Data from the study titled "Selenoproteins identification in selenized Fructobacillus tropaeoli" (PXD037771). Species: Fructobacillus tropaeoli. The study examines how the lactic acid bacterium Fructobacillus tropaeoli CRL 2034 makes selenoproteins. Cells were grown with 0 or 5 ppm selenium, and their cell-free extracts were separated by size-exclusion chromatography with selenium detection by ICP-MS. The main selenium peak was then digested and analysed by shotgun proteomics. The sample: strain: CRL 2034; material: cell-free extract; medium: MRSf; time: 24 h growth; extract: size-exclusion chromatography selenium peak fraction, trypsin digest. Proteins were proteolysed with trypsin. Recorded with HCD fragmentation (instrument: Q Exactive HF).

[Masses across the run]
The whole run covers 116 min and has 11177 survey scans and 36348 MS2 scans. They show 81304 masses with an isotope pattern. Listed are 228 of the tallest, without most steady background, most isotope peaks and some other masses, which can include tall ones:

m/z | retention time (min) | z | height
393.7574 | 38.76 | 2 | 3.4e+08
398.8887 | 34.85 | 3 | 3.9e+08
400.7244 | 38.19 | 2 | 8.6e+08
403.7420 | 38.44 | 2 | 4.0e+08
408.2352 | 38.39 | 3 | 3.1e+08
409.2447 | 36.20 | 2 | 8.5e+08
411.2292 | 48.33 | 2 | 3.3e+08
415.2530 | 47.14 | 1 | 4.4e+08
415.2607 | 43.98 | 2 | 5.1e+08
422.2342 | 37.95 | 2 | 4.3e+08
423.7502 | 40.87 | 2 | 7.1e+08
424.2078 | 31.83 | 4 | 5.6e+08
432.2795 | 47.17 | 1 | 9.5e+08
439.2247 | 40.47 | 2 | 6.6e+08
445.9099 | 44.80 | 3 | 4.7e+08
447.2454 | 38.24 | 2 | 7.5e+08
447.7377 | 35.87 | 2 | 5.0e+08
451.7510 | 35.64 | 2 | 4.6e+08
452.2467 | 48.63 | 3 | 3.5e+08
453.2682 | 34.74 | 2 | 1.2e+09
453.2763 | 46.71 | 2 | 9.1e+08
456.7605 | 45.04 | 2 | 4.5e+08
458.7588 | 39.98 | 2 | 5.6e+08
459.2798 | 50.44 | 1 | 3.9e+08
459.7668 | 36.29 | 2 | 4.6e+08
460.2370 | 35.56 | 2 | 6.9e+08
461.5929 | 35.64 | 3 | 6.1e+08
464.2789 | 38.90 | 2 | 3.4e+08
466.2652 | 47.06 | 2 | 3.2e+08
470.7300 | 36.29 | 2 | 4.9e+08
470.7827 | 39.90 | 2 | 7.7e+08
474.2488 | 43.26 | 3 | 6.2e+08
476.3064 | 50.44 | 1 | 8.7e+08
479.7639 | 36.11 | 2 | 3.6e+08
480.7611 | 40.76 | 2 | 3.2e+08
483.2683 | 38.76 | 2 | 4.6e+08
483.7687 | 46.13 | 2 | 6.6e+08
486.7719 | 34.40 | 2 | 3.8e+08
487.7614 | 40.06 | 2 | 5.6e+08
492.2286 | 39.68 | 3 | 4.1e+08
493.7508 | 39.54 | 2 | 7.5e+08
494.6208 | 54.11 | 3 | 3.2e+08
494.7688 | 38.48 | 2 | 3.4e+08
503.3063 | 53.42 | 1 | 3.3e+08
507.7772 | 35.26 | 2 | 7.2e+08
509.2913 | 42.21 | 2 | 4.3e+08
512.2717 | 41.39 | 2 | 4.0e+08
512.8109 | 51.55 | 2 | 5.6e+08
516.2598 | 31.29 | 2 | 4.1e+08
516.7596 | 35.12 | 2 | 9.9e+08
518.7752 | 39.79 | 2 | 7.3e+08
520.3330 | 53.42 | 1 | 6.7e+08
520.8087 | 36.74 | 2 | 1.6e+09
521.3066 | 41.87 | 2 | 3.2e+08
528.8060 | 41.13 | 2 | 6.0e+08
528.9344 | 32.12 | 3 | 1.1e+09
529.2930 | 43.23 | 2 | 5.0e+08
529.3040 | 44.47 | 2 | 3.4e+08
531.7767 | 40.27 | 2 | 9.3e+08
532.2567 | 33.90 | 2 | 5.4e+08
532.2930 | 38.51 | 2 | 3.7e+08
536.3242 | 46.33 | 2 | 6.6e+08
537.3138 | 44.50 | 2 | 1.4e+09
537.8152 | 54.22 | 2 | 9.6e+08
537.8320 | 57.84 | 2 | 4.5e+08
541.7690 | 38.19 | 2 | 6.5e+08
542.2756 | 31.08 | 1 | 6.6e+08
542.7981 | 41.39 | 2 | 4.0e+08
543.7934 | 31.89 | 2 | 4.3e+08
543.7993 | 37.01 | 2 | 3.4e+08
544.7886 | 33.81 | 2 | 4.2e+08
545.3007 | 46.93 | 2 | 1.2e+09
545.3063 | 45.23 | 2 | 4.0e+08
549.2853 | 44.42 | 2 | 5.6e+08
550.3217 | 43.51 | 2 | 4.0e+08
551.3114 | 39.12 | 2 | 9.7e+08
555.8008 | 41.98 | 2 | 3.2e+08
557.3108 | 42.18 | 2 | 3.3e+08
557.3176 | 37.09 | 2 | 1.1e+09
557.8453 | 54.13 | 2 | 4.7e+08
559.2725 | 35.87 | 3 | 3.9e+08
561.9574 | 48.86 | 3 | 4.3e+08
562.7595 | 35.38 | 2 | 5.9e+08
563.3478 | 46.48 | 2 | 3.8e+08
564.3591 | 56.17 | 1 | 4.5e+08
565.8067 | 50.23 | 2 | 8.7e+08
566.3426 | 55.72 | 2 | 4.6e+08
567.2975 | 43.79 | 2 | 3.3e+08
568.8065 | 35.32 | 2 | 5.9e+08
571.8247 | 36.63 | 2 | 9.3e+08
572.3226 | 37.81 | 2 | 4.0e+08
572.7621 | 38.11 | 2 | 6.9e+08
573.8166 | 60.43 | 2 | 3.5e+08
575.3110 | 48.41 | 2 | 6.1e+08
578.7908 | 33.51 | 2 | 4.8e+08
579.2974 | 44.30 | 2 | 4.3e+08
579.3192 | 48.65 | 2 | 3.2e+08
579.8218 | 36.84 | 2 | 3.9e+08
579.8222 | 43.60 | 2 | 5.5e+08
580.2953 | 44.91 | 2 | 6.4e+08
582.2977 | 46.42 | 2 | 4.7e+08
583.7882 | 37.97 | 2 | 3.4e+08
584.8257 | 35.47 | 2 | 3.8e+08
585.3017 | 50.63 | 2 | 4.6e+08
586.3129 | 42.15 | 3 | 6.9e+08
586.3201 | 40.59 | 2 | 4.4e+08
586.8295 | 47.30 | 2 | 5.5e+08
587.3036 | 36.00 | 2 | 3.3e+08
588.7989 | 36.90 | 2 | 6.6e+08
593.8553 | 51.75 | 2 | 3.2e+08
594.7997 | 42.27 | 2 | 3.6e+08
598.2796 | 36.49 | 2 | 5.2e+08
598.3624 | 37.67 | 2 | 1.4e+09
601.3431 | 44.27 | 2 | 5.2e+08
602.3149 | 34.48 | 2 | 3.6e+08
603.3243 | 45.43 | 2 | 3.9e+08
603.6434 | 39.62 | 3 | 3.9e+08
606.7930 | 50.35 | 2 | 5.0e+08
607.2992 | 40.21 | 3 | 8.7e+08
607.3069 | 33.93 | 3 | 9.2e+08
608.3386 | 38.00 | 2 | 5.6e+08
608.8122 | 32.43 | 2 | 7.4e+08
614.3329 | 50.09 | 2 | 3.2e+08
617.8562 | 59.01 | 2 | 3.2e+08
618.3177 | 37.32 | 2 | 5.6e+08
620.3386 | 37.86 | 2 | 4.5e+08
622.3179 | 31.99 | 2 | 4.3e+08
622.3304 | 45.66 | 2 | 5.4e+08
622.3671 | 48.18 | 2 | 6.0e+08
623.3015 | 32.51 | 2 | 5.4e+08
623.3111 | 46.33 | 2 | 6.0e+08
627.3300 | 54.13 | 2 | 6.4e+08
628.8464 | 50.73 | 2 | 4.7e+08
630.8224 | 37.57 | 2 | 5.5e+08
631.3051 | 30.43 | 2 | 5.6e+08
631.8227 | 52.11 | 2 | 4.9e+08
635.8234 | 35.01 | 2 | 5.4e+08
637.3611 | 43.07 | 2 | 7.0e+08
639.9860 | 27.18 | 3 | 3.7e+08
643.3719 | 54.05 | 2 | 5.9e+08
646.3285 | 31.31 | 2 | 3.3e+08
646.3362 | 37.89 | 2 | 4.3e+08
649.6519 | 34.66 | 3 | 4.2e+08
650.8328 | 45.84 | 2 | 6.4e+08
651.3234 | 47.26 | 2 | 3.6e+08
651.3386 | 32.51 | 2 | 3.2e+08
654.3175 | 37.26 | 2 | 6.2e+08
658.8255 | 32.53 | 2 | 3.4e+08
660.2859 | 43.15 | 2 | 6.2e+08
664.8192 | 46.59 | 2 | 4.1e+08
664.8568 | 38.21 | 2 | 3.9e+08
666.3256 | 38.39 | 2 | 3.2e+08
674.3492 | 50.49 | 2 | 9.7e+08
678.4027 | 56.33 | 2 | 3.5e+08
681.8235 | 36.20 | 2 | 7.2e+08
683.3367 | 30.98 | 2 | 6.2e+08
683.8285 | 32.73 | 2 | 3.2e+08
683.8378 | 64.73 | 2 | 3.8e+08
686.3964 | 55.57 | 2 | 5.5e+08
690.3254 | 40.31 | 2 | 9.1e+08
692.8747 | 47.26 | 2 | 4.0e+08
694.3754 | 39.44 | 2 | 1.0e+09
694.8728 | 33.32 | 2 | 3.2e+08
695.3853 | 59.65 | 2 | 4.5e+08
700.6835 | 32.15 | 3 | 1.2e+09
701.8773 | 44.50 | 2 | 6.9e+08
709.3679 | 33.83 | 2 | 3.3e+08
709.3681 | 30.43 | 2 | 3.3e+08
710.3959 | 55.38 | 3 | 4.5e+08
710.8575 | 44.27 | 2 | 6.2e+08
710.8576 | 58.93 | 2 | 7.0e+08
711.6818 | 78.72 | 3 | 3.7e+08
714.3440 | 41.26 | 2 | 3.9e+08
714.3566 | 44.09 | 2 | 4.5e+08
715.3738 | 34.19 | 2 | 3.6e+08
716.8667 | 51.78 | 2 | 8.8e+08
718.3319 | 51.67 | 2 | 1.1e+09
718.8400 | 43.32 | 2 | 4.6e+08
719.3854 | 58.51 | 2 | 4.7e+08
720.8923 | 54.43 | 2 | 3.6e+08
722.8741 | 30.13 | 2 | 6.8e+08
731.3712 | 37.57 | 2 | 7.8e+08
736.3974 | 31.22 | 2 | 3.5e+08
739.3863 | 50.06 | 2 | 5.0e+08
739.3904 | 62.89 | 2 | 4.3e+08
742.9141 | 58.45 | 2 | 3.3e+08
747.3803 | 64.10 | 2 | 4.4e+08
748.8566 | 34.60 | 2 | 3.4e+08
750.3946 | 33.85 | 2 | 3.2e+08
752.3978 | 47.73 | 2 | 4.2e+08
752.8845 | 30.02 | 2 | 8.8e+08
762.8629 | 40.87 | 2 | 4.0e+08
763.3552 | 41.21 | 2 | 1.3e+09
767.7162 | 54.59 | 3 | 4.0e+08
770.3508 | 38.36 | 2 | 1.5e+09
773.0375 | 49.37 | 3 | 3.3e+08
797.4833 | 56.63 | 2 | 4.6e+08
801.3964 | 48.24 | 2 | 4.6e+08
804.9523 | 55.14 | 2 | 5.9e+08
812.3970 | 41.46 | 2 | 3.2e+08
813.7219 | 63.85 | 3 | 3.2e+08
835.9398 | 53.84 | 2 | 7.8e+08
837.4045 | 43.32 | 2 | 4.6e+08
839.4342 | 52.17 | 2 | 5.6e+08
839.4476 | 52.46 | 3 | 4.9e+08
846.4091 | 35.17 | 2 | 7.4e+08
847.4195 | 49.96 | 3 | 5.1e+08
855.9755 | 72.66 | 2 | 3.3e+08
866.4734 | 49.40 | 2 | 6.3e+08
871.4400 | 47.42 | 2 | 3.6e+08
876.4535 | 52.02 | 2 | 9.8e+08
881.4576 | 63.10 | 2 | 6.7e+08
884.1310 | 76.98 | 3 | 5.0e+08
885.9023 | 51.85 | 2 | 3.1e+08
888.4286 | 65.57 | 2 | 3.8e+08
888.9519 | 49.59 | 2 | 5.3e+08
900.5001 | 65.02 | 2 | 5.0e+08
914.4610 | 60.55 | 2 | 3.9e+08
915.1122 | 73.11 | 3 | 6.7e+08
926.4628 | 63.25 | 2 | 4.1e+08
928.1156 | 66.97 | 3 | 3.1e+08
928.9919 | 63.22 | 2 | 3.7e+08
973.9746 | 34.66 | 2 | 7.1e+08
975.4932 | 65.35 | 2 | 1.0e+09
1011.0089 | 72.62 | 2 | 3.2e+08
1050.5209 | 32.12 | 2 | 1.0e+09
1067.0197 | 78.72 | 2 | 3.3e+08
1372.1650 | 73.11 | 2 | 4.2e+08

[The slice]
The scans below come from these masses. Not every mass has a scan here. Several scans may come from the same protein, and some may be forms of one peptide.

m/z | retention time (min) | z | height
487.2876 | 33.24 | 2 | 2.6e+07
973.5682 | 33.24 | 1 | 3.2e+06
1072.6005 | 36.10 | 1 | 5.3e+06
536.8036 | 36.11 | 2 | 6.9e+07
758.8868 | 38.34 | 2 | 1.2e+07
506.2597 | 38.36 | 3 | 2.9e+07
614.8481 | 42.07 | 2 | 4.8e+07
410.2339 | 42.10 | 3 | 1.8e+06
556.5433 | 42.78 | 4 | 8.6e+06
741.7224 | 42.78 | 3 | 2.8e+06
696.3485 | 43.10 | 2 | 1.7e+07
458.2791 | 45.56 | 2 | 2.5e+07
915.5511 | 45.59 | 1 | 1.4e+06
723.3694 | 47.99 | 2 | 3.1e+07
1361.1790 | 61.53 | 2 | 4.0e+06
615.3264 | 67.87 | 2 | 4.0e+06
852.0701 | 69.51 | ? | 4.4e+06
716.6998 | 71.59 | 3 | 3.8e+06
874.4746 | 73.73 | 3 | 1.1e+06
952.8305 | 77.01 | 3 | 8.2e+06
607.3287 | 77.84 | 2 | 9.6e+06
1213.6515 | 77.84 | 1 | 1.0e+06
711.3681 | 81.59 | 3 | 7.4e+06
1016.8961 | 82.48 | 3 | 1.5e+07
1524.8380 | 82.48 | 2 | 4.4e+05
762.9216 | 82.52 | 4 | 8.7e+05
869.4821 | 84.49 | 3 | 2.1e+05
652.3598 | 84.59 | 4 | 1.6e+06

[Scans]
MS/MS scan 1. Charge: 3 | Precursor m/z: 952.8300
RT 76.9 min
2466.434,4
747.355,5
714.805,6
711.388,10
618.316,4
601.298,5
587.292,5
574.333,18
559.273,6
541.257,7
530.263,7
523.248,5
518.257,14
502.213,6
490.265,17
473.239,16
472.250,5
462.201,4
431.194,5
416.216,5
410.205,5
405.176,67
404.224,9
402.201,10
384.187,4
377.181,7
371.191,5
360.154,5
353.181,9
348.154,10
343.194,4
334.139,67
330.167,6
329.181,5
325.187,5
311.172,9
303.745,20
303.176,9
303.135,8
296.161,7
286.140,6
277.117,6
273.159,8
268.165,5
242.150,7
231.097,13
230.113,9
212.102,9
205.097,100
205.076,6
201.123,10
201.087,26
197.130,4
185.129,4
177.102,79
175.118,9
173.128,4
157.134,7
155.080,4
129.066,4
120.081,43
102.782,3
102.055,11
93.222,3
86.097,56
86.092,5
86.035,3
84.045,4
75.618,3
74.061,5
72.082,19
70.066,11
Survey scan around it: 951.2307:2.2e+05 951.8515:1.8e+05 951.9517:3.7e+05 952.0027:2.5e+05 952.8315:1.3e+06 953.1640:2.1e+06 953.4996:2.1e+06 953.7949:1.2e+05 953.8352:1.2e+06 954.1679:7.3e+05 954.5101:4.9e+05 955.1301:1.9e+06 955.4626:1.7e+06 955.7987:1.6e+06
Assigned peaks:
- 175.118: y1+ +R
- 303.176: y3+ +GA
- 404.224: y4+ +T
- 574.333: y6+ +GL
- 711.388: y7+ +H
- 205.097: b2+ +GF
- 334.139: b3+ +E
- 405.176: b4+ +A
- 518.257: b5+ +L
- 747.355: b8+ +GAT
- 177.102: a2+
- 377.181: a4+
- 490.265: a5+
- 129.066: int GA
- 157.134: int AL-CO
- 173.128: int TV-CO
- 185.129: int AL
- 201.087: int EA
- 201.123: int TV
- 212.102: int GAT-H2O
- 230.113: int GAT
- 231.097: int TE
- 242.150: int ALG
- 277.117: int FE
- 286.140: int EVG
- 329.181: int GATV
- 330.167: int VTE
- 343.194: int LGAT
- 348.154: int FEA
- 371.191: int EALG
- 72.082: immonium V
- 74.061: immonium T
- 84.045: immonium E-H2O
- 86.097: immonium L/I
- 102.055: immonium E
- 120.081: immonium F
Candidate: GFEALGATVTEVGDIITLDATAHGLTGAR, 90%

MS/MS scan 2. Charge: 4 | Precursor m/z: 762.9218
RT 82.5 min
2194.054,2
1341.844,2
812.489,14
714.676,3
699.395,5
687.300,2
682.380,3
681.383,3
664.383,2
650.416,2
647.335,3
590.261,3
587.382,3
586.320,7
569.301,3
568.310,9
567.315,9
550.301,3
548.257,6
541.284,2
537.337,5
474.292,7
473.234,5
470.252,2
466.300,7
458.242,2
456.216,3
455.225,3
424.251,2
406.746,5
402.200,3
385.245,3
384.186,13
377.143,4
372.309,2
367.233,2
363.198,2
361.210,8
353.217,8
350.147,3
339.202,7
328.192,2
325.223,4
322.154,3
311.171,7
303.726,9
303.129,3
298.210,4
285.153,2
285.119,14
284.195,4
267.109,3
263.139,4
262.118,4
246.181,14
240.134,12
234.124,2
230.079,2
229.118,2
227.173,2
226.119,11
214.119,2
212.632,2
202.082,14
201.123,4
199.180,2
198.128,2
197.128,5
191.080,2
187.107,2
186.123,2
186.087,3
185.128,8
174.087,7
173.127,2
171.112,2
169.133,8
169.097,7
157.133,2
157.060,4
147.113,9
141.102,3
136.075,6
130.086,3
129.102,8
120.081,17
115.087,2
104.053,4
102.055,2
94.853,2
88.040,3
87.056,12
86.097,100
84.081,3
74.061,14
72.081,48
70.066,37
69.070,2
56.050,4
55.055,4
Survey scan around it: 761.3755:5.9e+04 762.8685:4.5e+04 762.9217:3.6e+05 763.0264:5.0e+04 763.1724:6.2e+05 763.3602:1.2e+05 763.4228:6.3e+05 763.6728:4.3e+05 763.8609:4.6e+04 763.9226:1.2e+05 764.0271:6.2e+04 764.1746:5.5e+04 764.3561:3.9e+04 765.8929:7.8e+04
Assigned peaks:
- 147.113: y1+ +K
- 74.061: y1++
- 246.181: y2+ +V
- 361.210: y3+ +D
- 474.292: y4+ +L
- 587.382: y5+ +I
- 812.489: y7+ +PQ
- 406.746: y7++
- 202.082: b2+ +NS
- 303.129: b3+ +T
- 402.200: b4+ +V
- 473.234: b5+ +A
- 586.320: b6+ +L
- 699.395: b7+ +I
- 129.102: y1-H2O+
- 130.086: y1-NH3+
- 285.119: b3-H2O+
- 384.186: b4-H2O+
- 455.225: b5-H2O+
- 456.216: b5-NH3+
- 568.310: b6-H2O+
- 569.301: b6-NH3+
- 681.383: b7-H2O+
- 682.380: b7-NH3+
- 87.056: a1+
- 174.087: a2+
- 141.102: int PA-CO
- 157.133: int AL-CO
- 169.097: int PA
- 169.133: int PV-CO
- 171.112: int VA
- 173.127: int TV-CO
- 185.128: int AL
- 186.123: int VN-CO
- 197.128: int PV
- 199.180: int LI-CO
- 201.123: int TV
- 214.119: int VN
- 226.119: int PQ
- 227.173: int LI
- 229.118: int LD
- 230.079: int DN
- 234.124: int NF-CO
- 240.134: int PAA
- 262.118: int NF
- 284.195: int VAL
- 298.210: int ALI
- 311.171: int PVN
- 339.202: int PQI
- 353.217: int IPAA
- 377.143: int NFD
- 385.245: int TVAL
- 458.242: int PVNF
- 466.300: int PAAIL
- 537.337: int PAAILA
- 567.315: int PQILD
- 70.066: immonium P
- 72.081: immonium V
- 84.081: immonium K-NH3
- 86.097: immonium L/I
- 88.040: immonium D
- 120.081: immonium F
Candidate: NSTVALIPAAILADTPVNFDNVPQILDVK, 90%

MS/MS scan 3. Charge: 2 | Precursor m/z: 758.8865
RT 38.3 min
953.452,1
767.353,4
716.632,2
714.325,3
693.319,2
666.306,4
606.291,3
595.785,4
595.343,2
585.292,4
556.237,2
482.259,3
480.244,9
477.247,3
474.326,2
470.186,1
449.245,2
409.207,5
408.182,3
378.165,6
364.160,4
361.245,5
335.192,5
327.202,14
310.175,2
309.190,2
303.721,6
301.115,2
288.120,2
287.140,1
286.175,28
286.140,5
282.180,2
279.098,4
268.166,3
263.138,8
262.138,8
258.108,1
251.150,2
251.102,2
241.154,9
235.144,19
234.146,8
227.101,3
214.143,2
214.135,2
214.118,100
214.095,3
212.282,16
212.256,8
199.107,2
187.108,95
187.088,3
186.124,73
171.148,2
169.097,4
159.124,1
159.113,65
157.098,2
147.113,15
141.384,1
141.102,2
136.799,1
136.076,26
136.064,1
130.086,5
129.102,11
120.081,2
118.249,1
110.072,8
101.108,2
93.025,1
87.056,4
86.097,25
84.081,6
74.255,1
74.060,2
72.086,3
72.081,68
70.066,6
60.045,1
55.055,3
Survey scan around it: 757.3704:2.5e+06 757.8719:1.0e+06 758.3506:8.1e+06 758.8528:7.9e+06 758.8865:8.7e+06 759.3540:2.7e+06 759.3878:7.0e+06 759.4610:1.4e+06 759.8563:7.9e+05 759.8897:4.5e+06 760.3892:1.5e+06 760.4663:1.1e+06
Assigned peaks:
- 147.113: y1+ +K
- 234.146: y2+ +S
- 335.192: y3+ +T
- 585.292: y5+ +SY
- 714.325: y6+ +E
- 595.785: y10++
- 214.118: b2+ +NV
- 327.202: b3+ +I
- 129.102: y1-H2O+
- 130.086: y1-NH3+
- 480.244: y4-H2O+
- 309.190: b3-H2O+
- 310.175: b3-NH3+
- 87.056: a1+
- 186.124: a2+
- 199.107: int PE-CO
- 227.101: int PE
- 251.102: int SY
- 251.150: int HL
- 364.160: int PEH
- 477.247: int IPEH
- 606.291: int PEHLE
- 693.319: int PEHLES
- 60.045: immonium S
- 70.066: immonium P
- 72.081: immonium V
- 74.060: immonium T
- 84.081: immonium K-NH3
- 86.097: immonium L/I
- 101.108: immonium K
- 110.072: immonium H
- 136.076: immonium Y
Candidate: NVIPEHLESYTSK, 99%
Likely interfering peptide: SVVYDGQTGEAFDK (2+), giving b2+ 187.108, y2+ 262.138, b3+ 286.175, y3+ 409.207, y6+ 666.306, y7+ 767.353

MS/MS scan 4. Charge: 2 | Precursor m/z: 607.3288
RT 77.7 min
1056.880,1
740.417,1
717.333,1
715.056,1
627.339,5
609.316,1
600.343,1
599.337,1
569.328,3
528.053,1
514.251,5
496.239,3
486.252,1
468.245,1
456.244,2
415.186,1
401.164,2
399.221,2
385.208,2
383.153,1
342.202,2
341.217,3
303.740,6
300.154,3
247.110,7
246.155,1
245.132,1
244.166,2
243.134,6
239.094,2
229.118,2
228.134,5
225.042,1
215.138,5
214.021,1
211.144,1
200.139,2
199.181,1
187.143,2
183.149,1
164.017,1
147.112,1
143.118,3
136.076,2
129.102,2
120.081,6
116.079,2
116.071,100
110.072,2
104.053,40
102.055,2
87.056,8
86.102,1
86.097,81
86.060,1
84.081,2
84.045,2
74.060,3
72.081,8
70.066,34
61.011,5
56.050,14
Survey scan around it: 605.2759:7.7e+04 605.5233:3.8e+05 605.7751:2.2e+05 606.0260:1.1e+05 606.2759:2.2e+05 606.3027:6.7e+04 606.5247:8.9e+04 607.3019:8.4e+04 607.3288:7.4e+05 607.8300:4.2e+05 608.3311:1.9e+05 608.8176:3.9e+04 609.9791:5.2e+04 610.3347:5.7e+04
Assigned peaks:
- 116.071: y1+ +P
- 247.110: y2+ +M
- 243.134: b2+ +IE
- 300.154: b3+ +G
- 399.221: b4+ +V
- 514.251: b5+ +D
- 627.339: b6+ +L
- 740.417: b7+ +I
- 496.239: b5-H2O+
- 609.316: b6-H2O+
- 215.138: a2+
- 486.252: a5+
- 599.337: a6+
- 200.139: int IN-CO
- 228.134: int IN
- 229.118: int DL
- 245.132: int LM
- 341.217: int LIN
- 342.202: int DLI
- 385.208: int GVDL
- 401.164: int EGVD
- 456.244: int DLIN
- 70.066: immonium P
- 72.081: immonium V
- 84.045: immonium E-H2O
- 86.097: immonium L/I
- 87.056: immonium N
- 102.055: immonium E
- 104.053: immonium M
Candidate: IEGVDLINLMP, 99%

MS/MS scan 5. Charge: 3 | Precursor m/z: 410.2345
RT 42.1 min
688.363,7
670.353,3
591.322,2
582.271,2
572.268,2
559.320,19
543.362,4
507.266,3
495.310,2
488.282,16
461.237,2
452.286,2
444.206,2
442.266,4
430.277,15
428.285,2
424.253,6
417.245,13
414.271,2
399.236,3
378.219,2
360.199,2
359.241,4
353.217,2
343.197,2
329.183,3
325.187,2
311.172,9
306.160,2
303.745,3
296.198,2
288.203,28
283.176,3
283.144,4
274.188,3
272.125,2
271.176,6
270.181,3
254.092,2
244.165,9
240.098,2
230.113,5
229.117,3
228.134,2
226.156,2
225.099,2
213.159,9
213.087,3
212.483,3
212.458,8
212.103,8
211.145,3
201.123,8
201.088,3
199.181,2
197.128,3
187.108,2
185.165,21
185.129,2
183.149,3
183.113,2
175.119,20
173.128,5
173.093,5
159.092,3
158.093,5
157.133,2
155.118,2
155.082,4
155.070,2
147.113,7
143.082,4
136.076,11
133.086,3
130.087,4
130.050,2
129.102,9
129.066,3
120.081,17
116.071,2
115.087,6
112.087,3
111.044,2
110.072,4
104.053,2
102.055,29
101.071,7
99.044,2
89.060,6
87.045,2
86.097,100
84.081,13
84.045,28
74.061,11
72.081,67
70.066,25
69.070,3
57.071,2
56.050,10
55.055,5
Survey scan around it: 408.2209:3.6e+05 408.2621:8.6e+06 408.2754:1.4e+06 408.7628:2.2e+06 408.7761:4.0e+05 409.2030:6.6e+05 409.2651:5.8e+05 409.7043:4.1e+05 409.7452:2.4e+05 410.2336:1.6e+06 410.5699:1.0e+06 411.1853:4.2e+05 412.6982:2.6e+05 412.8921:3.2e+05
Assigned peaks:
- 175.119: y1+ +R
- 288.203: y2+ +I
- 417.245: y3+ +E
- 488.282: y4+ +A
- 559.320: y5+ +A
- 688.363: y6+ +E
- 213.159: b2+ +LV
- 270.181: b3+ +G
- 442.266: b5+ +AT
- 158.093: y1-NH3+
- 271.176: y2-NH3+
- 399.236: y3-H2O+
- 670.353: y6-H2O+
- 424.253: b5-H2O+
- 185.165: a2+
- 414.271: a5+
- 101.071: int GA-CO
- 115.087: int AA-CO
- 129.066: int GA
- 143.082: int AA
- 155.082: int AT-H2O
- 173.093: int AT
- 173.128: int TV-CO
- 183.113: int TV-H2O
- 201.088: int EA
- 201.123: int TV
- 212.103: int GAT-H2O
- 228.134: int VGA
- 229.117: int VE
- 230.113: int GAT
- 272.125: int EAA
- 329.183: int VGAT
- 72.081: immonium V
- 74.061: immonium T
- 84.045: immonium E-H2O
- 86.097: immonium L/I
- 102.055: immonium E
- 112.087: immonium R-NH3
Candidate: LVGATVEAAEIR, 99%

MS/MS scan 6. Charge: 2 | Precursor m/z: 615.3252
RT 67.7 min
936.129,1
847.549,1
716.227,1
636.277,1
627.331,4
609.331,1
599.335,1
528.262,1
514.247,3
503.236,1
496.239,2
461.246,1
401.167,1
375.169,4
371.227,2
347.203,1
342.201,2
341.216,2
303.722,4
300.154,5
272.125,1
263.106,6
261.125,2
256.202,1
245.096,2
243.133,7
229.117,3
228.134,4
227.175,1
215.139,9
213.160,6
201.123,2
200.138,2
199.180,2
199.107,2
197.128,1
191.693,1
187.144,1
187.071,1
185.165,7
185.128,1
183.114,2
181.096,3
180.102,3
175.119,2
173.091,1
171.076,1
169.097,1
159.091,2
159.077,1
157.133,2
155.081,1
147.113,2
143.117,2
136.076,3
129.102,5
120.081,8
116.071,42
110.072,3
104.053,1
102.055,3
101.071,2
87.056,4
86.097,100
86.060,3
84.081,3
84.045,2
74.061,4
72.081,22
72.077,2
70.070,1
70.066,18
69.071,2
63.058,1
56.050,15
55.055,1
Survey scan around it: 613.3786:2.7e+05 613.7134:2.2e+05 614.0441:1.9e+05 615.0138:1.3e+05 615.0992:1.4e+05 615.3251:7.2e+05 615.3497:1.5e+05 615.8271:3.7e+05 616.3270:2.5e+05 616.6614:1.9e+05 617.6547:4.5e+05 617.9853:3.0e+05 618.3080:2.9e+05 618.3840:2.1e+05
Compared with scan 4, this peptide measures about 15.99 Da heavier. Recurring here: scan 4's b2+, b3+, b5+, b6+ and y1+. Shifted by that mass: that scan's y2+ to 263.106.
Assigned peaks:
- 116.071: y1+ +P
- 263.106: y2+ +M[Oxidation]
- 243.133: b2+ +IE
- 300.154: b3+ +G
- 514.247: b5+ +VD
- 627.331: b6+ +L
- 199.107: y2-CH4SO+
- 245.096: y2-H2O+
- 496.239: b5-H2O+
- 609.331: b6-H2O+
- 215.139: a2+
- 599.335: a6+
- 159.077: int EG-CO
- 187.071: int EG
- 199.180: int LI-CO
- 200.138: int IN-CO
- 201.123: int DL-CO
- 227.175: int LI
- 228.134: int IN
- 229.117: int DL
- 261.125: int LM[Oxidation]
- 272.125: int GVD
- 341.216: int LIN
- 342.201: int DLI
- 375.169: int NLM[Oxidation]
- 401.167: int EGVD
- 70.066: immonium P
- 72.081: immonium V
- 84.045: immonium E-H2O
- 86.097: immonium L/I
- 87.056: immonium N
- 102.055: immonium E
- 104.053: immonium M
Candidate: IEGVDLINLM[Oxidation]P, 98%

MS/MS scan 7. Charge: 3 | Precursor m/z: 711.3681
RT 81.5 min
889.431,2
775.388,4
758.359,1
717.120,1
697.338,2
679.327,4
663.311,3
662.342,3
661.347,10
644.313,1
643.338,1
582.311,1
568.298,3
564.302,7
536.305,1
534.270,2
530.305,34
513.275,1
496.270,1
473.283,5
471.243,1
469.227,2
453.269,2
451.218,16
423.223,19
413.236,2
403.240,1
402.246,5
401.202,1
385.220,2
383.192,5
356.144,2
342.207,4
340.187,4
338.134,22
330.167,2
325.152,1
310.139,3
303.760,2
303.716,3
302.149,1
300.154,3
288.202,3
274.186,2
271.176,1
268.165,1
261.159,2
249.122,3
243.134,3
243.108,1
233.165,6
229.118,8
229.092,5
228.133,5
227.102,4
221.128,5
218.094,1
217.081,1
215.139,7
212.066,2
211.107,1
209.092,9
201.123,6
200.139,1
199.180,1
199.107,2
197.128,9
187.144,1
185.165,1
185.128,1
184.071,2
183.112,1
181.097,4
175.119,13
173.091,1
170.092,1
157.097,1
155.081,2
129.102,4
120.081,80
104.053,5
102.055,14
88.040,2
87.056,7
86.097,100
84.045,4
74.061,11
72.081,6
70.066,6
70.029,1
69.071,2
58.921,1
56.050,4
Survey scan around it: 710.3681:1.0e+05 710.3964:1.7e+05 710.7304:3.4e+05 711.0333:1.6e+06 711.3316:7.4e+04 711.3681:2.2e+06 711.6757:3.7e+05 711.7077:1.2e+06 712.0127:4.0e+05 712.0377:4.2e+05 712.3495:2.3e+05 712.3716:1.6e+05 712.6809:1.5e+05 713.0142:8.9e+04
Assigned peaks:
- 175.119: y1+ +R
- 288.202: y2+ +I
- 402.246: y3+ +N
- 473.283: y4+ +A
- 530.305: y5+ +G
- 661.347: y6+ +M
- 775.388: y7+ +N
- 889.431: y8+ +N
- 227.102: b2+ +EP
- 356.144: b3+ +E
- 469.227: b4+ +I
- 582.311: b5+ +I
- 697.338: b6+ +D
- 271.176: y2-NH3+
- 385.220: y3-NH3+
- 513.275: y5-NH3+
- 644.313: y6-NH3+
- 758.359: y7-NH3+
- 209.092: b2-H2O+
- 338.134: b3-H2O+
- 451.218: b4-H2O+
- 564.302: b5-H2O+
- 679.327: b6-H2O+
- 102.055: a1+
- 199.107: a2+
- 155.081: int AT-H2O
- 173.091: int AT
- 185.128: int IA
- 200.139: int LN-CO
- 201.123: int ID-CO
- 215.139: int EI-CO
- 221.128: int TF-CO
- 228.133: int LN
- 229.092: int NN
- 229.118: int ID
- 233.165: int FL-CO
- 243.108: int GAN
- 243.134: int EI
- 249.122: int TF
- 261.159: int FL
- 300.154: int DIA
- 340.187: int PEI
- 401.202: int DIAT
- 413.236: int IDIA
- 453.269: int PEII
- 471.243: int EIID
- 568.298: int PEIID
- 70.066: immonium P
- 74.061: immonium T
- 84.045: immonium E-H2O
- 86.097: immonium L/I
- 87.056: immonium N
- 88.040: immonium D
- 104.053: immonium M
- 120.081: immonium F
Candidate: EPEIIDIATFLNNMGANIR with an M+1 precursor, 99%

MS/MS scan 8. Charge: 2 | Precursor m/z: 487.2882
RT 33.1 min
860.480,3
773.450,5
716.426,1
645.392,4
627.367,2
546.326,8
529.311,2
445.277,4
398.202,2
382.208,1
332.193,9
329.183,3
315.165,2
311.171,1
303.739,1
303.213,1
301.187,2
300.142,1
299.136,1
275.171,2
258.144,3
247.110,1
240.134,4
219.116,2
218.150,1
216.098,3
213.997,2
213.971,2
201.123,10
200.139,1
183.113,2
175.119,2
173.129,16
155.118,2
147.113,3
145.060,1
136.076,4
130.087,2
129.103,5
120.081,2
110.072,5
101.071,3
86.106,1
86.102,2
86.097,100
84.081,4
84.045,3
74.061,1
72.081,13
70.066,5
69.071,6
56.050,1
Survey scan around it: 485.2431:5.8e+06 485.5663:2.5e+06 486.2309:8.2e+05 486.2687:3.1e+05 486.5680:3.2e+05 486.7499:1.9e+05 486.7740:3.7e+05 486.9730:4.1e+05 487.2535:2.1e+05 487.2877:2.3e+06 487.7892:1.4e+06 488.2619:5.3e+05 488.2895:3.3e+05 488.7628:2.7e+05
Assigned peaks:
- 147.113: y1+ +K
- 218.150: y2+ +A
- 275.171: y3+ +G
- 332.193: y4+ +G
- 445.277: y5+ +I
- 546.326: y6+ +T
- 645.392: y7+ +V
- 716.426: y8+ +A
- 773.450: y9+ +G
- 860.480: y10+ +S
- 201.123: b2+ +IS
- 258.144: b3+ +G
- 329.183: b4+ +A
- 129.103: y1-H2O+
- 130.087: y1-NH3+
- 200.139: y2-H2O+
- 315.165: y4-NH3+
- 183.113: b2-H2O+
- 240.134: b3-H2O+
- 311.171: b4-H2O+
- 173.129: a2+
- 301.187: a4+
- 145.060: int SG
- 216.098: int SGA
- 72.081: immonium V
- 74.061: immonium T
- 84.081: immonium K-NH3
- 86.097: immonium L/I
Candidate: ISGAVTIGGAK, 99%

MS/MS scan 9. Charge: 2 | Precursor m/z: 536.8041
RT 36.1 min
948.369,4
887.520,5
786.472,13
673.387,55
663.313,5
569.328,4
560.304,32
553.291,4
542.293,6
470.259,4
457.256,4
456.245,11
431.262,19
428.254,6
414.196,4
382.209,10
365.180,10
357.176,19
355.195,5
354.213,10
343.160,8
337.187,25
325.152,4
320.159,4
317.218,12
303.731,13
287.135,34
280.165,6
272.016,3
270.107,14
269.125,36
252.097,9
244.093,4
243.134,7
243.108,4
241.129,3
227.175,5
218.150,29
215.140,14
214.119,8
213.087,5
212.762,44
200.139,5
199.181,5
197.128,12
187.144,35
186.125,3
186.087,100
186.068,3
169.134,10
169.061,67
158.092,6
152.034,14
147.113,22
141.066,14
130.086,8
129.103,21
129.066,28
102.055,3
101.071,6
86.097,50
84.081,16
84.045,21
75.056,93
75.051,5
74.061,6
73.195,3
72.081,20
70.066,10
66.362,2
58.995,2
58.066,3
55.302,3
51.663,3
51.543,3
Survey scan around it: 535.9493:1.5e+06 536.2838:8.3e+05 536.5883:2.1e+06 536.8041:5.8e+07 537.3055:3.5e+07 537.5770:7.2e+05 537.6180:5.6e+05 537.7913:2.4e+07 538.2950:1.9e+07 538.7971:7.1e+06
Assigned peaks:
- 147.113: y1+ +K
- 218.150: y2+ +A
- 317.218: y3+ +V
- 431.262: y4+ +N
- 560.304: y5+ +E
- 673.387: y6+ +I
- 786.472: y7+ +I
- 887.520: y8+ +T
- 186.087: b2+ +GQ
- 287.135: b3+ +T
- 129.103: y1-H2O+
- 130.086: y1-NH3+
- 200.139: y2-H2O+
- 542.293: y5-H2O+
- 169.061: b2-NH3+
- 269.125: b3-H2O+
- 270.107: b3-NH3+
- 382.209: b4-H2O+
- 158.092: a2+
- 186.125: int NV-CO
- 187.144: int TI-CO
- 197.128: int TI-H2O
- 199.181: int II-CO
- 214.119: int NV
- 215.140: int TI
- 227.175: int II
- 243.134: int IE
- 244.093: int EN
- 325.152: int ENV-H2O
- 343.160: int ENV
- 357.176: int IEN
- 414.196: int ENVA
- 456.245: int IENV
- 470.259: int IIEN
- 72.081: immonium V
- 74.061: immonium T
- 84.045: immonium E-H2O
- 84.081: immonium K-NH3
- 86.097: immonium L/I
- 101.071: immonium Q
- 102.055: immonium E
Candidate: GQTIIENVAK, 99%

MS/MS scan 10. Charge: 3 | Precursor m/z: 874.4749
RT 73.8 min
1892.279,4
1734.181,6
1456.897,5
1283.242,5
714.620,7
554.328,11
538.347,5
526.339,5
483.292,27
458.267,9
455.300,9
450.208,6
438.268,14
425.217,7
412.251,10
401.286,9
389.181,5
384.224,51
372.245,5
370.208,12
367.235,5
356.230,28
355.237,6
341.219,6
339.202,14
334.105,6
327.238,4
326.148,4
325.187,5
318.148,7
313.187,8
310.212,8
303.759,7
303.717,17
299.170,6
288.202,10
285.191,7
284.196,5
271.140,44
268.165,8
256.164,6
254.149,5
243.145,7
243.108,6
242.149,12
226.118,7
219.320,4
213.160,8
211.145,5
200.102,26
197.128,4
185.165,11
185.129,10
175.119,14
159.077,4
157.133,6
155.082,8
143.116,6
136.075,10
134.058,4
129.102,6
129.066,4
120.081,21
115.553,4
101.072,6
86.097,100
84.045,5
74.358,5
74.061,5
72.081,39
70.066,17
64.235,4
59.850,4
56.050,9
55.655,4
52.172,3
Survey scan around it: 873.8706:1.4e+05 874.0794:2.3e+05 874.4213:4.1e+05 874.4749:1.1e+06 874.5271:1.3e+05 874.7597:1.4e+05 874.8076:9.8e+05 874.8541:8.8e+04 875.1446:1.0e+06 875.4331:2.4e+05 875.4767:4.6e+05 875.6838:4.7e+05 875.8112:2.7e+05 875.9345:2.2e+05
Assigned peaks:
- 175.119: y1+ +R
- 288.202: y2+ +L
- 401.286: y3+ +I
- 538.347: y4+ +H
- 129.066: b2+ +AG
- 200.102: b3+ +A
- 271.140: b4+ +A
- 384.224: b5+ +L
- 483.292: b6+ +V
- 101.072: a2+
- 243.145: a4+
- 356.230: a5+
- 455.300: a6+
- 157.133: int AL-CO
- 185.129: int AL
- 185.165: int LV-CO
- 213.160: int LV
- 242.149: int IAG
- 256.164: int AAL
- 284.196: int ALV
- 313.187: int GAAL
- 318.148: int GIM[Oxidation]
- 334.105: int M[Oxidation]AD
- 341.219: int VIAG
- 355.237: int AALV
- 72.081: immonium V
- 74.061: immonium T
- 84.045: immonium E-H2O
- 86.097: immonium L/I
Candidate: AGAALVIAGIM[Oxidation]ADGQTVIENATHILR, 90%

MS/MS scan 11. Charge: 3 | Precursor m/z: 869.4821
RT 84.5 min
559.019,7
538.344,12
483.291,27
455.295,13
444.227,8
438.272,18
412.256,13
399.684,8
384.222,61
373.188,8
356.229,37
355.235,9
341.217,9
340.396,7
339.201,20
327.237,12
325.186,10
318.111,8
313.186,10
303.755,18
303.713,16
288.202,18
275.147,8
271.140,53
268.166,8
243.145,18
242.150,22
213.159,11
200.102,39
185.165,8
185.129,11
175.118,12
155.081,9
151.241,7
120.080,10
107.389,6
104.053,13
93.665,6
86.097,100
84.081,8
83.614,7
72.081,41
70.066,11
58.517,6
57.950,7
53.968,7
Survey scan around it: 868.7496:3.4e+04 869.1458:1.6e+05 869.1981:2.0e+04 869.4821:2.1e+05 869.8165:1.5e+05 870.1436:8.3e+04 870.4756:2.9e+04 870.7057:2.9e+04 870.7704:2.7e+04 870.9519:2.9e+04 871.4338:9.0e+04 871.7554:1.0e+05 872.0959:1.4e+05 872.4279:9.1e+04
Assigned peaks:
- 175.118: y1+ +R
- 288.202: y2+ +L
- 538.344: y4+ +HI
- 200.102: b3+ +AGA
- 271.140: b4+ +A
- 384.222: b5+ +L
- 483.291: b6+ +V
- 243.145: a4+
- 356.229: a5+
- 455.295: a6+
- 185.129: int AL
- 185.165: int LV-CO
- 213.159: int LV
- 242.150: int IAG
- 313.186: int GAAL
- 318.111: int MAD
- 341.217: int VIAG
- 355.235: int AALV
- 373.188: int AGIM
- 72.081: immonium V
- 86.097: immonium L/I
- 104.053: immonium M
Candidate: AGAALVIAGIMADGQTVIENATHILR with an M+1 precursor, 85%

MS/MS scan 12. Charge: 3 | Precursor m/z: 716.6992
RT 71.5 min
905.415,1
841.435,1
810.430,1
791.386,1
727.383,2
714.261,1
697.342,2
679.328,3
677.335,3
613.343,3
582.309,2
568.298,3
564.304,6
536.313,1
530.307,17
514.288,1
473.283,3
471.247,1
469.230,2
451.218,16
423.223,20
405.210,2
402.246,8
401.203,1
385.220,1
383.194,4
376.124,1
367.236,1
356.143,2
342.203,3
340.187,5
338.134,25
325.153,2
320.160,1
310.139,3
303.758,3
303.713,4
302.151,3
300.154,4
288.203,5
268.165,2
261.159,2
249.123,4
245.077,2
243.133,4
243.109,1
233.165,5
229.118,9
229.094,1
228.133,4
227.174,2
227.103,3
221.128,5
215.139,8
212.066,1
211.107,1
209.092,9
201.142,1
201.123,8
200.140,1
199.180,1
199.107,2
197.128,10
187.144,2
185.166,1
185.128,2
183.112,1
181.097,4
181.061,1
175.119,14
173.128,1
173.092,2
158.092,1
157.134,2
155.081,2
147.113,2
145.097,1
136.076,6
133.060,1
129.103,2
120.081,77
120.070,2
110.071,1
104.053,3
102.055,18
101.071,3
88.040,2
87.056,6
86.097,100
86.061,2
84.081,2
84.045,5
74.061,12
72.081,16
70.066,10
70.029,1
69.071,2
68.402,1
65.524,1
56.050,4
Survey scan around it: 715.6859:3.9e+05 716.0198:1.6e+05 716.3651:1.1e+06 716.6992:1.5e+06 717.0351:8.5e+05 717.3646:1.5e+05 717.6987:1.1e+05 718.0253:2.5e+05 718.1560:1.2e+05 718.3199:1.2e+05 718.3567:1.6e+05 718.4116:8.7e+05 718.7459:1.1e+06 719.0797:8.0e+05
Assigned peaks:
- 175.119: y1+ +R
- 288.203: y2+ +I
- 402.246: y3+ +N
- 473.283: y4+ +A
- 530.307: y5+ +G
- 677.335: y6+ +M[Oxidation]
- 791.386: y7+ +N
- 905.415: y8+ +N
- 227.103: b2+ +EP
- 356.143: b3+ +E
- 469.230: b4+ +I
- 582.309: b5+ +I
- 697.342: b6+ +D
- 810.430: b7+ +I
- 158.092: y1-NH3+
- 385.220: y3-NH3+
- 613.343: y6-CH4SO+
- 727.383: y7-CH4SO+
- 209.092: b2-H2O+
- 338.134: b3-H2O+
- 451.218: b4-H2O+
- 564.304: b5-H2O+
- 679.328: b6-H2O+
- 102.055: a1+
- 199.107: a2+
- 145.097: int AT-CO
- 155.081: int AT-H2O
- 157.134: int IA-CO
- 173.092: int AT
- 185.128: int IA
- 199.180: int II-CO
- 200.140: int LN-CO
- 201.123: int ID-CO
- 215.139: int EI-CO
- 221.128: int TF-CO
- 227.174: int II
- 228.133: int LN
- 229.094: int NN
- 229.118: int ID
- 233.165: int FL-CO
- 243.109: int GAN
- 243.133: int EI
- 249.123: int TF
- 261.159: int FL
- 300.154: int DIA
- 302.151: int ATF-H2O
- 320.160: int ATF
- 340.187: int PEI
- 342.203: int IID
- 401.203: int DIAT
- 471.247: int EIID
- 568.298: int PEIID
- 70.066: immonium P
- 74.061: immonium T
- 84.045: immonium E-H2O
- 86.097: immonium L/I
- 87.056: immonium N
- 88.040: immonium D
- 104.053: immonium M
- 120.081: immonium F
Candidate: EPEIIDIATFLNNM[Oxidation]GANIR with an M+1 precursor, 99%

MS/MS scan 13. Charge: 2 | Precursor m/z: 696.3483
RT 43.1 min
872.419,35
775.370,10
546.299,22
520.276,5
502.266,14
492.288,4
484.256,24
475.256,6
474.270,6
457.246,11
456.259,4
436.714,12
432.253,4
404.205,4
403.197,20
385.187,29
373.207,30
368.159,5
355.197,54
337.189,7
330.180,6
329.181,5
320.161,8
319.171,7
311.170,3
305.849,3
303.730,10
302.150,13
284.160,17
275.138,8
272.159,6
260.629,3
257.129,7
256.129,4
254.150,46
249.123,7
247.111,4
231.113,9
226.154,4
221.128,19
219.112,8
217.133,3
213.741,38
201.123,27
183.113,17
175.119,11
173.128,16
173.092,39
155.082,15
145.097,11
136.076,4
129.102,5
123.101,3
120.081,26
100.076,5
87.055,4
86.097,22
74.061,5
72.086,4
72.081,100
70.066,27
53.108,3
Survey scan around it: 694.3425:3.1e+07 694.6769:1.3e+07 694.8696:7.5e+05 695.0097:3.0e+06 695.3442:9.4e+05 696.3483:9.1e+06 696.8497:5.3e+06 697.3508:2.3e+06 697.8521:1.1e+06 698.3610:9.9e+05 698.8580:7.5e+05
Assigned peaks:
- 175.119: y1+ +R
- 319.171: y3+ +GS
- 432.253: y4+ +L
- 546.299: y5+ +N
- 775.370: y8+ +GGD
- 872.419: y9+ +P
- 436.714: y9++
- 173.092: b2+ +AT
- 272.159: b3+ +V
- 373.207: b4+ +T
- 520.276: b5+ +F
- 155.082: b2-H2O+
- 254.150: b3-H2O+
- 355.197: b4-H2O+
- 502.266: b5-H2O+
- 145.097: a2+
- 173.128: int TV-CO
- 183.113: int TV-H2O
- 201.123: int TV
- 221.128: int TF-CO
- 231.113: int TF-H2O
- 249.123: int TF
- 302.150: int FPG
- 403.197: int TFPG
- 70.066: immonium P
- 72.081: immonium V
- 74.061: immonium T
- 86.097: immonium L/I
- 87.055: immonium N
- 120.081: immonium F
Candidate: ATVTFPGGDNLGSR, 99%

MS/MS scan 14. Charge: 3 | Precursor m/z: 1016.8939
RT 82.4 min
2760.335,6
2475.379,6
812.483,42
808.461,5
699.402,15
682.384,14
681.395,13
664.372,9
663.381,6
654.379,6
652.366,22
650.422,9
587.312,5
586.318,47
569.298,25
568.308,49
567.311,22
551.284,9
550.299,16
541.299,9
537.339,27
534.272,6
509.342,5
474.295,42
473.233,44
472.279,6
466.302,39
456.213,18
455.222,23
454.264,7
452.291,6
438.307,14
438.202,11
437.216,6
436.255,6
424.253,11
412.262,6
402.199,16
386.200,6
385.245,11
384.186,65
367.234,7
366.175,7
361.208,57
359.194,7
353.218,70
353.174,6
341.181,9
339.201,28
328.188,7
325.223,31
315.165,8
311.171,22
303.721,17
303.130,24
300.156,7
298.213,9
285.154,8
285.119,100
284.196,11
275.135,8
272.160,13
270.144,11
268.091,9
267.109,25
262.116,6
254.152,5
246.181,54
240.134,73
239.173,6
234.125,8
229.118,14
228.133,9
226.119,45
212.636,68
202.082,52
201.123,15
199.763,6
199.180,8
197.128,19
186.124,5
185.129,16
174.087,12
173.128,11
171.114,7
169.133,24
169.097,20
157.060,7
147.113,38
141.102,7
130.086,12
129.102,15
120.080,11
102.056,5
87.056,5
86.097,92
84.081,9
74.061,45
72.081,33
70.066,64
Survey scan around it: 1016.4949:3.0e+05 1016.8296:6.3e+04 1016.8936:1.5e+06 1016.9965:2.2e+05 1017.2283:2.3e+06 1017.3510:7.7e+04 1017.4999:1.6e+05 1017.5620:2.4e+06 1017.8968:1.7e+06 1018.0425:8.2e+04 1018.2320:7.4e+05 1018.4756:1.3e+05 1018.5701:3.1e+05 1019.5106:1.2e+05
The same neutral mass as scan 2, at another charge and at about the same time. The peaks in common include scan 2's b6+, b7+, y1+, y1++, y2+, y3+, y4+ and y7+.
Assigned peaks:
- 147.113: y1+ +K
- 74.061: y1++
- 246.181: y2+ +V
- 361.208: y3+ +D
- 474.295: y4+ +L
- 812.483: y7+ +PQI
- 202.082: b2+ +NS
- 303.130: b3+ +T
- 402.199: b4+ +V
- 473.233: b5+ +A
- 586.318: b6+ +L
- 699.402: b7+ +I
- 129.102: y1-H2O+
- 130.086: y1-NH3+
- 285.119: b3-H2O+
- 384.186: b4-H2O+
- 455.222: b5-H2O+
- 456.213: b5-NH3+
- 568.308: b6-H2O+
- 569.298: b6-NH3+
- 681.395: b7-H2O+
- 682.384: b7-NH3+
- 87.056: a1+
- 174.087: a2+
- 275.135: a3+
- 141.102: int PA-CO
- 169.097: int PA
- 169.133: int PV-CO
- 171.114: int VA
- 173.128: int TV-CO
- 185.129: int AL
- 197.128: int PV
- 201.123: int TV
- 226.119: int PQ
- 229.118: int LD
- 234.125: int NF-CO
- 240.134: int PAA
- 262.116: int NF
- 272.160: int TVA
- 284.196: int VAL
- 298.213: int ALI
- 300.156: int LAD
- 311.171: int PVN
- 328.188: int LDV
- 339.201: int PQI
- 353.218: int IPAA
- 359.194: int STVA
- 385.245: int TVAL
- 466.302: int PAAIL
- 537.339: int PAAILA
- 567.311: int PQILD
- 70.066: immonium P
- 72.081: immonium V
- 84.081: immonium K-NH3
- 86.097: immonium L/I
- 120.080: immonium F
Candidate: NSTVALIPAAILADTPVNFDNVPQILDVK, 90%

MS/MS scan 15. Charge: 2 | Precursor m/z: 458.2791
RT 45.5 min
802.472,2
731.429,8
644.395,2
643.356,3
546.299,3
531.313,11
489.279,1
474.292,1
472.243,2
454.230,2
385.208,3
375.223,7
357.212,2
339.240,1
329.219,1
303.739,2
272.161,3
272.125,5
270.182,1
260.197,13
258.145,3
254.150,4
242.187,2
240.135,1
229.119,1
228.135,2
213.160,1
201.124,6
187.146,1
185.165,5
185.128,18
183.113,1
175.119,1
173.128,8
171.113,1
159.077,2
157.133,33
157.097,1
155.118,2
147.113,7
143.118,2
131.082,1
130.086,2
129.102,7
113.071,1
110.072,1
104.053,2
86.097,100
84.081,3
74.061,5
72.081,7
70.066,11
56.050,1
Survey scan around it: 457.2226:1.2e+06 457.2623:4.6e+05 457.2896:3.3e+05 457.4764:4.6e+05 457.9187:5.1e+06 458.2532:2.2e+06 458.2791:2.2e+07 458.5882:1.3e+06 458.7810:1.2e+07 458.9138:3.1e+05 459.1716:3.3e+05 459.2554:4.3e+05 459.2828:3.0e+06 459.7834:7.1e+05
Assigned peaks:
- 147.113: y1+ +K
- 260.197: y2+ +L
- 375.223: y3+ +D
- 474.292: y4+ +V
- 531.313: y5+ +G
- 644.395: y6+ +L
- 731.429: y7+ +S
- 802.472: y8+ +A
- 185.128: b2+ +LA
- 272.161: b3+ +S
- 129.102: y1-H2O+
- 130.086: y1-NH3+
- 242.187: y2-H2O+
- 357.212: y3-H2O+
- 254.150: b3-H2O+
- 157.133: a2+
- 131.082: int AS-CO
- 143.118: int LG-CO
- 157.097: int GV
- 159.077: int AS
- 171.113: int LG
- 173.128: int SL-CO
- 183.113: int SL-H2O
- 201.124: int SL
- 229.119: int DL
- 240.135: int SLG-H2O
- 258.145: int SLG
- 270.182: int LGV
- 272.125: int GVD
- 385.208: int LGVD
- 72.081: immonium V
- 84.081: immonium K-NH3
- 86.097: immonium L/I
Candidate: LASLGVDLK, 99%

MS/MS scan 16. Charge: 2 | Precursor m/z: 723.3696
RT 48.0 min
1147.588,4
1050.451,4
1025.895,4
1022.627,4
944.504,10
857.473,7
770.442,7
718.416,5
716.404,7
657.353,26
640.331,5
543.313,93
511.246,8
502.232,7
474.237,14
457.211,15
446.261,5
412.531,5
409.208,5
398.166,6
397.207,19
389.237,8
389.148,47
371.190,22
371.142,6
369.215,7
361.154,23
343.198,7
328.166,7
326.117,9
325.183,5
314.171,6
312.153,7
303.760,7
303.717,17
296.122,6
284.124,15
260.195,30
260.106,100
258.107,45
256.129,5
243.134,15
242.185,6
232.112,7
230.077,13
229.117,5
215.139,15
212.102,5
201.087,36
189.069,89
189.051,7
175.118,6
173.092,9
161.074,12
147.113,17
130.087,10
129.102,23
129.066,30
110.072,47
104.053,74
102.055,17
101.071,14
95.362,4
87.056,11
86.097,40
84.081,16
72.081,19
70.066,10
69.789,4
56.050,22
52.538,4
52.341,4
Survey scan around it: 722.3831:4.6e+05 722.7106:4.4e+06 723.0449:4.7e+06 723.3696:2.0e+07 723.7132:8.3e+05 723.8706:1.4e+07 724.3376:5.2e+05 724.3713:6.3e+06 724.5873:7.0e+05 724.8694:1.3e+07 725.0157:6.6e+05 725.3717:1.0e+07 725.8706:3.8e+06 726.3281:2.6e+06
Assigned peaks:
- 147.113: y1+ +K
- 260.195: y2+ +I
- 389.237: y3+ +E
- 446.261: y4+ +G
- 543.313: y5+ +P
- 657.353: y6+ +N
- 770.442: y7+ +L
- 857.473: y8+ +S
- 944.504: y9+ +S
- 189.069: b2+ +MG
- 260.106: b3+ +A
- 389.148: b4+ +E
- 502.232: b5+ +L
- 129.102: y1-H2O+
- 130.087: y1-NH3+
- 242.185: y2-H2O+
- 640.331: y6-NH3+
- 371.142: b4-H2O+
- 161.074: a2+
- 232.112: a3+
- 361.154: a4+
- 474.237: a5+
- 101.071: int GA-CO
- 129.066: int GA
- 173.092: int AE-CO
- 201.087: int AE
- 212.102: int NP
- 215.139: int EL-CO
- 243.134: int EL
- 258.107: int GAE
- 284.124: int PGE
- 314.171: int AEL
- 371.190: int GAEL
- 397.207: int PGEI
- 398.166: int NPGE
- 70.066: immonium P
- 84.081: immonium K-NH3
- 86.097: immonium L/I
- 87.056: immonium N
- 102.055: immonium E
- 104.053: immonium M
Candidate: MGAELSSLNPGEIK, 99%

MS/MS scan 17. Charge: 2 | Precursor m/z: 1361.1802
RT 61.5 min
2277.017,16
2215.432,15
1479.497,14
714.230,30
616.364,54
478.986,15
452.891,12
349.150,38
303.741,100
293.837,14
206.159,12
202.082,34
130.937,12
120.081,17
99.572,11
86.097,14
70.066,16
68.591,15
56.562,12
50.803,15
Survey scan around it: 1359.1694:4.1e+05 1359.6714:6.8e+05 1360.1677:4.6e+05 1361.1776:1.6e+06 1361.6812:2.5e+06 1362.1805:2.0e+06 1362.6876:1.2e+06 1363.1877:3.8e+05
Assigned peaks:
- 616.364: y6+
- 202.082: b2+ +SN
- 349.150: b3+ +F
- 70.066: immonium P
- 86.097: immonium L/I
- 120.081: immonium F
Candidate: SNFANGDLSIDPTTITESELPSTAIK, 60%

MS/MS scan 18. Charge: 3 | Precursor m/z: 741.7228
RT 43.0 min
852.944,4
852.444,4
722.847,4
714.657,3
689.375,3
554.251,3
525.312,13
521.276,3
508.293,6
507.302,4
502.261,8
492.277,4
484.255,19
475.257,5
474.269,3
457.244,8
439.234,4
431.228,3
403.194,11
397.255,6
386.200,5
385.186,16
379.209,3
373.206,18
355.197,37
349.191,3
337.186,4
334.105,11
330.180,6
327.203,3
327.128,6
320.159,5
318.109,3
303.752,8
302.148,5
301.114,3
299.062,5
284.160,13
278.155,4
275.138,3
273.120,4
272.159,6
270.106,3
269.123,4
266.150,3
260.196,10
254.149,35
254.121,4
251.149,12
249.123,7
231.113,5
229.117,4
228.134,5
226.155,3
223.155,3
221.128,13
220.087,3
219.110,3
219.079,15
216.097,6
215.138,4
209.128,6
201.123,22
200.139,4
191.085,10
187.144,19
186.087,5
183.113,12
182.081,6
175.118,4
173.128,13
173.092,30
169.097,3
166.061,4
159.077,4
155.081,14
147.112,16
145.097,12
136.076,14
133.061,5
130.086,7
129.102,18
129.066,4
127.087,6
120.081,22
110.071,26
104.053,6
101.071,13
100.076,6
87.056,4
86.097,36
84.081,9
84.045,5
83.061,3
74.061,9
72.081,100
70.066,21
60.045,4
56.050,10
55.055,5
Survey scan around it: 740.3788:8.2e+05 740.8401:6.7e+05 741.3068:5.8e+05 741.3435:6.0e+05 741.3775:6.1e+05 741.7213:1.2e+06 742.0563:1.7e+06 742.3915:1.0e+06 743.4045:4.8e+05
Relative to scan 13, the neutral mass is about 831.46 Da heavier. Recurring here: scan 13's b2+, b3+ and b4+. Moved by the same mass, divided by the ion's charge: that scan's y9++ to 852.444 (y16++ here).
Assigned peaks:
- 147.112: y1+ +K
- 74.061: y1++
- 260.196: y2+ +I
- 397.255: y3+ +H
- 525.312: y4+ +Q
- 689.375: y12++
- 852.444: y16++
- 173.092: b2+ +AT
- 272.159: b3+ +V
- 373.206: b4+ +T
- 129.102: y1-H2O+
- 130.086: y1-NH3+
- 507.302: y4-H2O+
- 508.293: y4-NH3+
- 155.081: b2-H2O+
- 254.149: b3-H2O+
- 355.197: b4-H2O+
- 502.261: b5-H2O+
- 145.097: a2+
- 173.128: int TV-CO
- 183.113: int TV-H2O
- 200.139: int NL-CO
- 201.123: int TV
- 221.128: int TF-CO
- 223.155: int HI-CO
- 228.134: int NL
- 229.117: int ID
- 231.113: int TF-H2O
- 249.123: int TF
- 251.149: int HI
- 302.148: int FPG
- 327.128: int PGGD
- 379.209: int QHI
- 403.194: int TFPG
- 554.251: int PGGDNL
- 60.045: immonium S
- 70.066: immonium P
- 72.081: immonium V
- 84.045: immonium Q-NH3
- 84.081: immonium K-NH3
- 86.097: immonium L/I
- 87.056: immonium N
- 101.071: immonium Q
- 110.071: immonium H
- 120.081: immonium F
- 852.944: y16++ 13C
Candidate: ATVTFPGGDNLGSRPIDQHIK, 90%

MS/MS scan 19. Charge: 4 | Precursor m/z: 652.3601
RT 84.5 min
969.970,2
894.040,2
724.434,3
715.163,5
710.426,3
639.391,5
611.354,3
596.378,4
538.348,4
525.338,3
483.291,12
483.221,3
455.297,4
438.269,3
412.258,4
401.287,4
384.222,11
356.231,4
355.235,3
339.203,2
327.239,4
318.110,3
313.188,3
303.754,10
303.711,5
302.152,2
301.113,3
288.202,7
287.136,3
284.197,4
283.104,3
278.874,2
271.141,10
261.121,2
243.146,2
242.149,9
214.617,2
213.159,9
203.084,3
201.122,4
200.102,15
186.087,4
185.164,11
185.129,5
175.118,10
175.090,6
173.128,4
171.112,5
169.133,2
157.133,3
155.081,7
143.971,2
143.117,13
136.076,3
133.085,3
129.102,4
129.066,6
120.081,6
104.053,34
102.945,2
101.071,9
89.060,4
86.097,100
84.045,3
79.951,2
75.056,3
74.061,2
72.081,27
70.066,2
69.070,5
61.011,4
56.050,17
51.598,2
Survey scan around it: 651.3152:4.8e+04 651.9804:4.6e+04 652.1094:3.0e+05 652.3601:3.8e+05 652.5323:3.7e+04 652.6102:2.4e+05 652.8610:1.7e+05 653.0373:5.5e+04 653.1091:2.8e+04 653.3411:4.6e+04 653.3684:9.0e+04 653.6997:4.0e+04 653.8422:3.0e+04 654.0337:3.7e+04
Assigned peaks:
- 175.118: y1+ +R
- 288.202: y2+ +L
- 401.287: y3+ +I
- 538.348: y4+ +H
- 639.391: y5+ +T
- 710.426: y6+ +A
- 129.066: b2+ +AG
- 200.102: b3+ +A
- 271.141: b4+ +A
- 384.222: b5+ +L
- 483.291: b6+ +V
- 596.378: b7+ +I
- 724.434: b9+ +AG
- 101.071: a2+
- 243.146: a4+
- 356.231: a5+
- 455.297: a6+
- 143.117: int GI-CO
- 157.133: int AL-CO
- 171.112: int GI
- 173.128: int TV-CO
- 175.090: int MA-CO
- 185.129: int AL
- 185.164: int LV-CO
- 186.087: int GQ
- 201.122: int TV
- 203.084: int MA
- 213.159: int LV
- 242.149: int IAG
- 284.197: int ALV
- 287.136: int GQT
- 301.113: int DGQ
- 302.152: int GIM
- 313.188: int GAAL
- 318.110: int MAD
- 355.235: int AALV
- 72.081: immonium V
- 74.061: immonium T
- 84.045: immonium E-H2O
- 86.097: immonium L/I
- 104.053: immonium M
Candidate: AGAALVIAGIMADGQTVIENATHILR with an M+1 precursor, 98%

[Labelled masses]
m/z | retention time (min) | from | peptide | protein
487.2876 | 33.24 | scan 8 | ISGAVTIGGAK | murA
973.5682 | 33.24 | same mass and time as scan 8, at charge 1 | ISGAVTIGGAK | murA
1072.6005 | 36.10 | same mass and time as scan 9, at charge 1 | GQTIIENVAK | murA
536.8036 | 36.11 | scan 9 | GQTIIENVAK | murA
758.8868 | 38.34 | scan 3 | NVIPEHLESYTSK | murA
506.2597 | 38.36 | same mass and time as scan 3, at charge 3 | NVIPEHLESYTSK | murA
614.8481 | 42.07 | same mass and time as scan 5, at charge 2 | LVGATVEAAEIR | murA
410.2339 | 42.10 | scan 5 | LVGATVEAAEIR | murA
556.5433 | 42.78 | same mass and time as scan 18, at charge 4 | ATVTFPGGDNLGSRPIDQHIK | murA
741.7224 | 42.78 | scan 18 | ATVTFPGGDNLGSRPIDQHIK | murA
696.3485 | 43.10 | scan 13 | ATVTFPGGDNLGSR | murA
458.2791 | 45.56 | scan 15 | LASLGVDLK | murA
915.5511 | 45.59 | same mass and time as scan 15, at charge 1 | LASLGVDLK | murA
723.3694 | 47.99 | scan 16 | MGAELSSLNPGEIK | murA
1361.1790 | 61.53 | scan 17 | SNFANGDLSIDPTTITESELPSTAIK (uncertain) | murA, if the peptide is right
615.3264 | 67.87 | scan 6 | IEGVDLINLM[Oxidation]P | murA
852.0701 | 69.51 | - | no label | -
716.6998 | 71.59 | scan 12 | EPEIIDIATFLNNM[Oxidation]GANIR with an M+1 precursor | murA
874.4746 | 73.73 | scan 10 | AGAALVIAGIM[Oxidation]ADGQTVIENATHILR | murA
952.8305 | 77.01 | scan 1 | GFEALGATVTEVGDIITLDATAHGLTGAR | murA
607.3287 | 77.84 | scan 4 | IEGVDLINLMP | murA
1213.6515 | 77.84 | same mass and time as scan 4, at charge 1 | IEGVDLINLMP | murA
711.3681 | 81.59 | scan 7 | EPEIIDIATFLNNMGANIR with an M+1 precursor | murA
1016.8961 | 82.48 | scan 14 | NSTVALIPAAILADTPVNFDNVPQILDVK | murA
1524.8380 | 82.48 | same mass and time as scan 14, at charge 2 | NSTVALIPAAILADTPVNFDNVPQILDVK | murA
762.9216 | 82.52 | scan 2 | NSTVALIPAAILADTPVNFDNVPQILDVK | murA
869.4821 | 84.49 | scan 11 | AGAALVIAGIMADGQTVIENATHILR with an M+1 precursor | murA
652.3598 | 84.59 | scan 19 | AGAALVIAGIMADGQTVIENATHILR with an M+1 precursor | murA

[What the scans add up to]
- Scans 1, 2, 3, 4, 5, 6, 7, 8, 9, 10, 11, 12, 13, 14, 15, 16, 18 and 19: 13 peptides of UDP-N-acetylglucosamine 1-carboxyvinyltransferase (murA, A0A3F3H0B8). These scans cover residues 12-51, 108-157, 180-208, 256-268, 343-356, 363-400 and 409-428 of its 428 residues. Scan 17 may belong here too.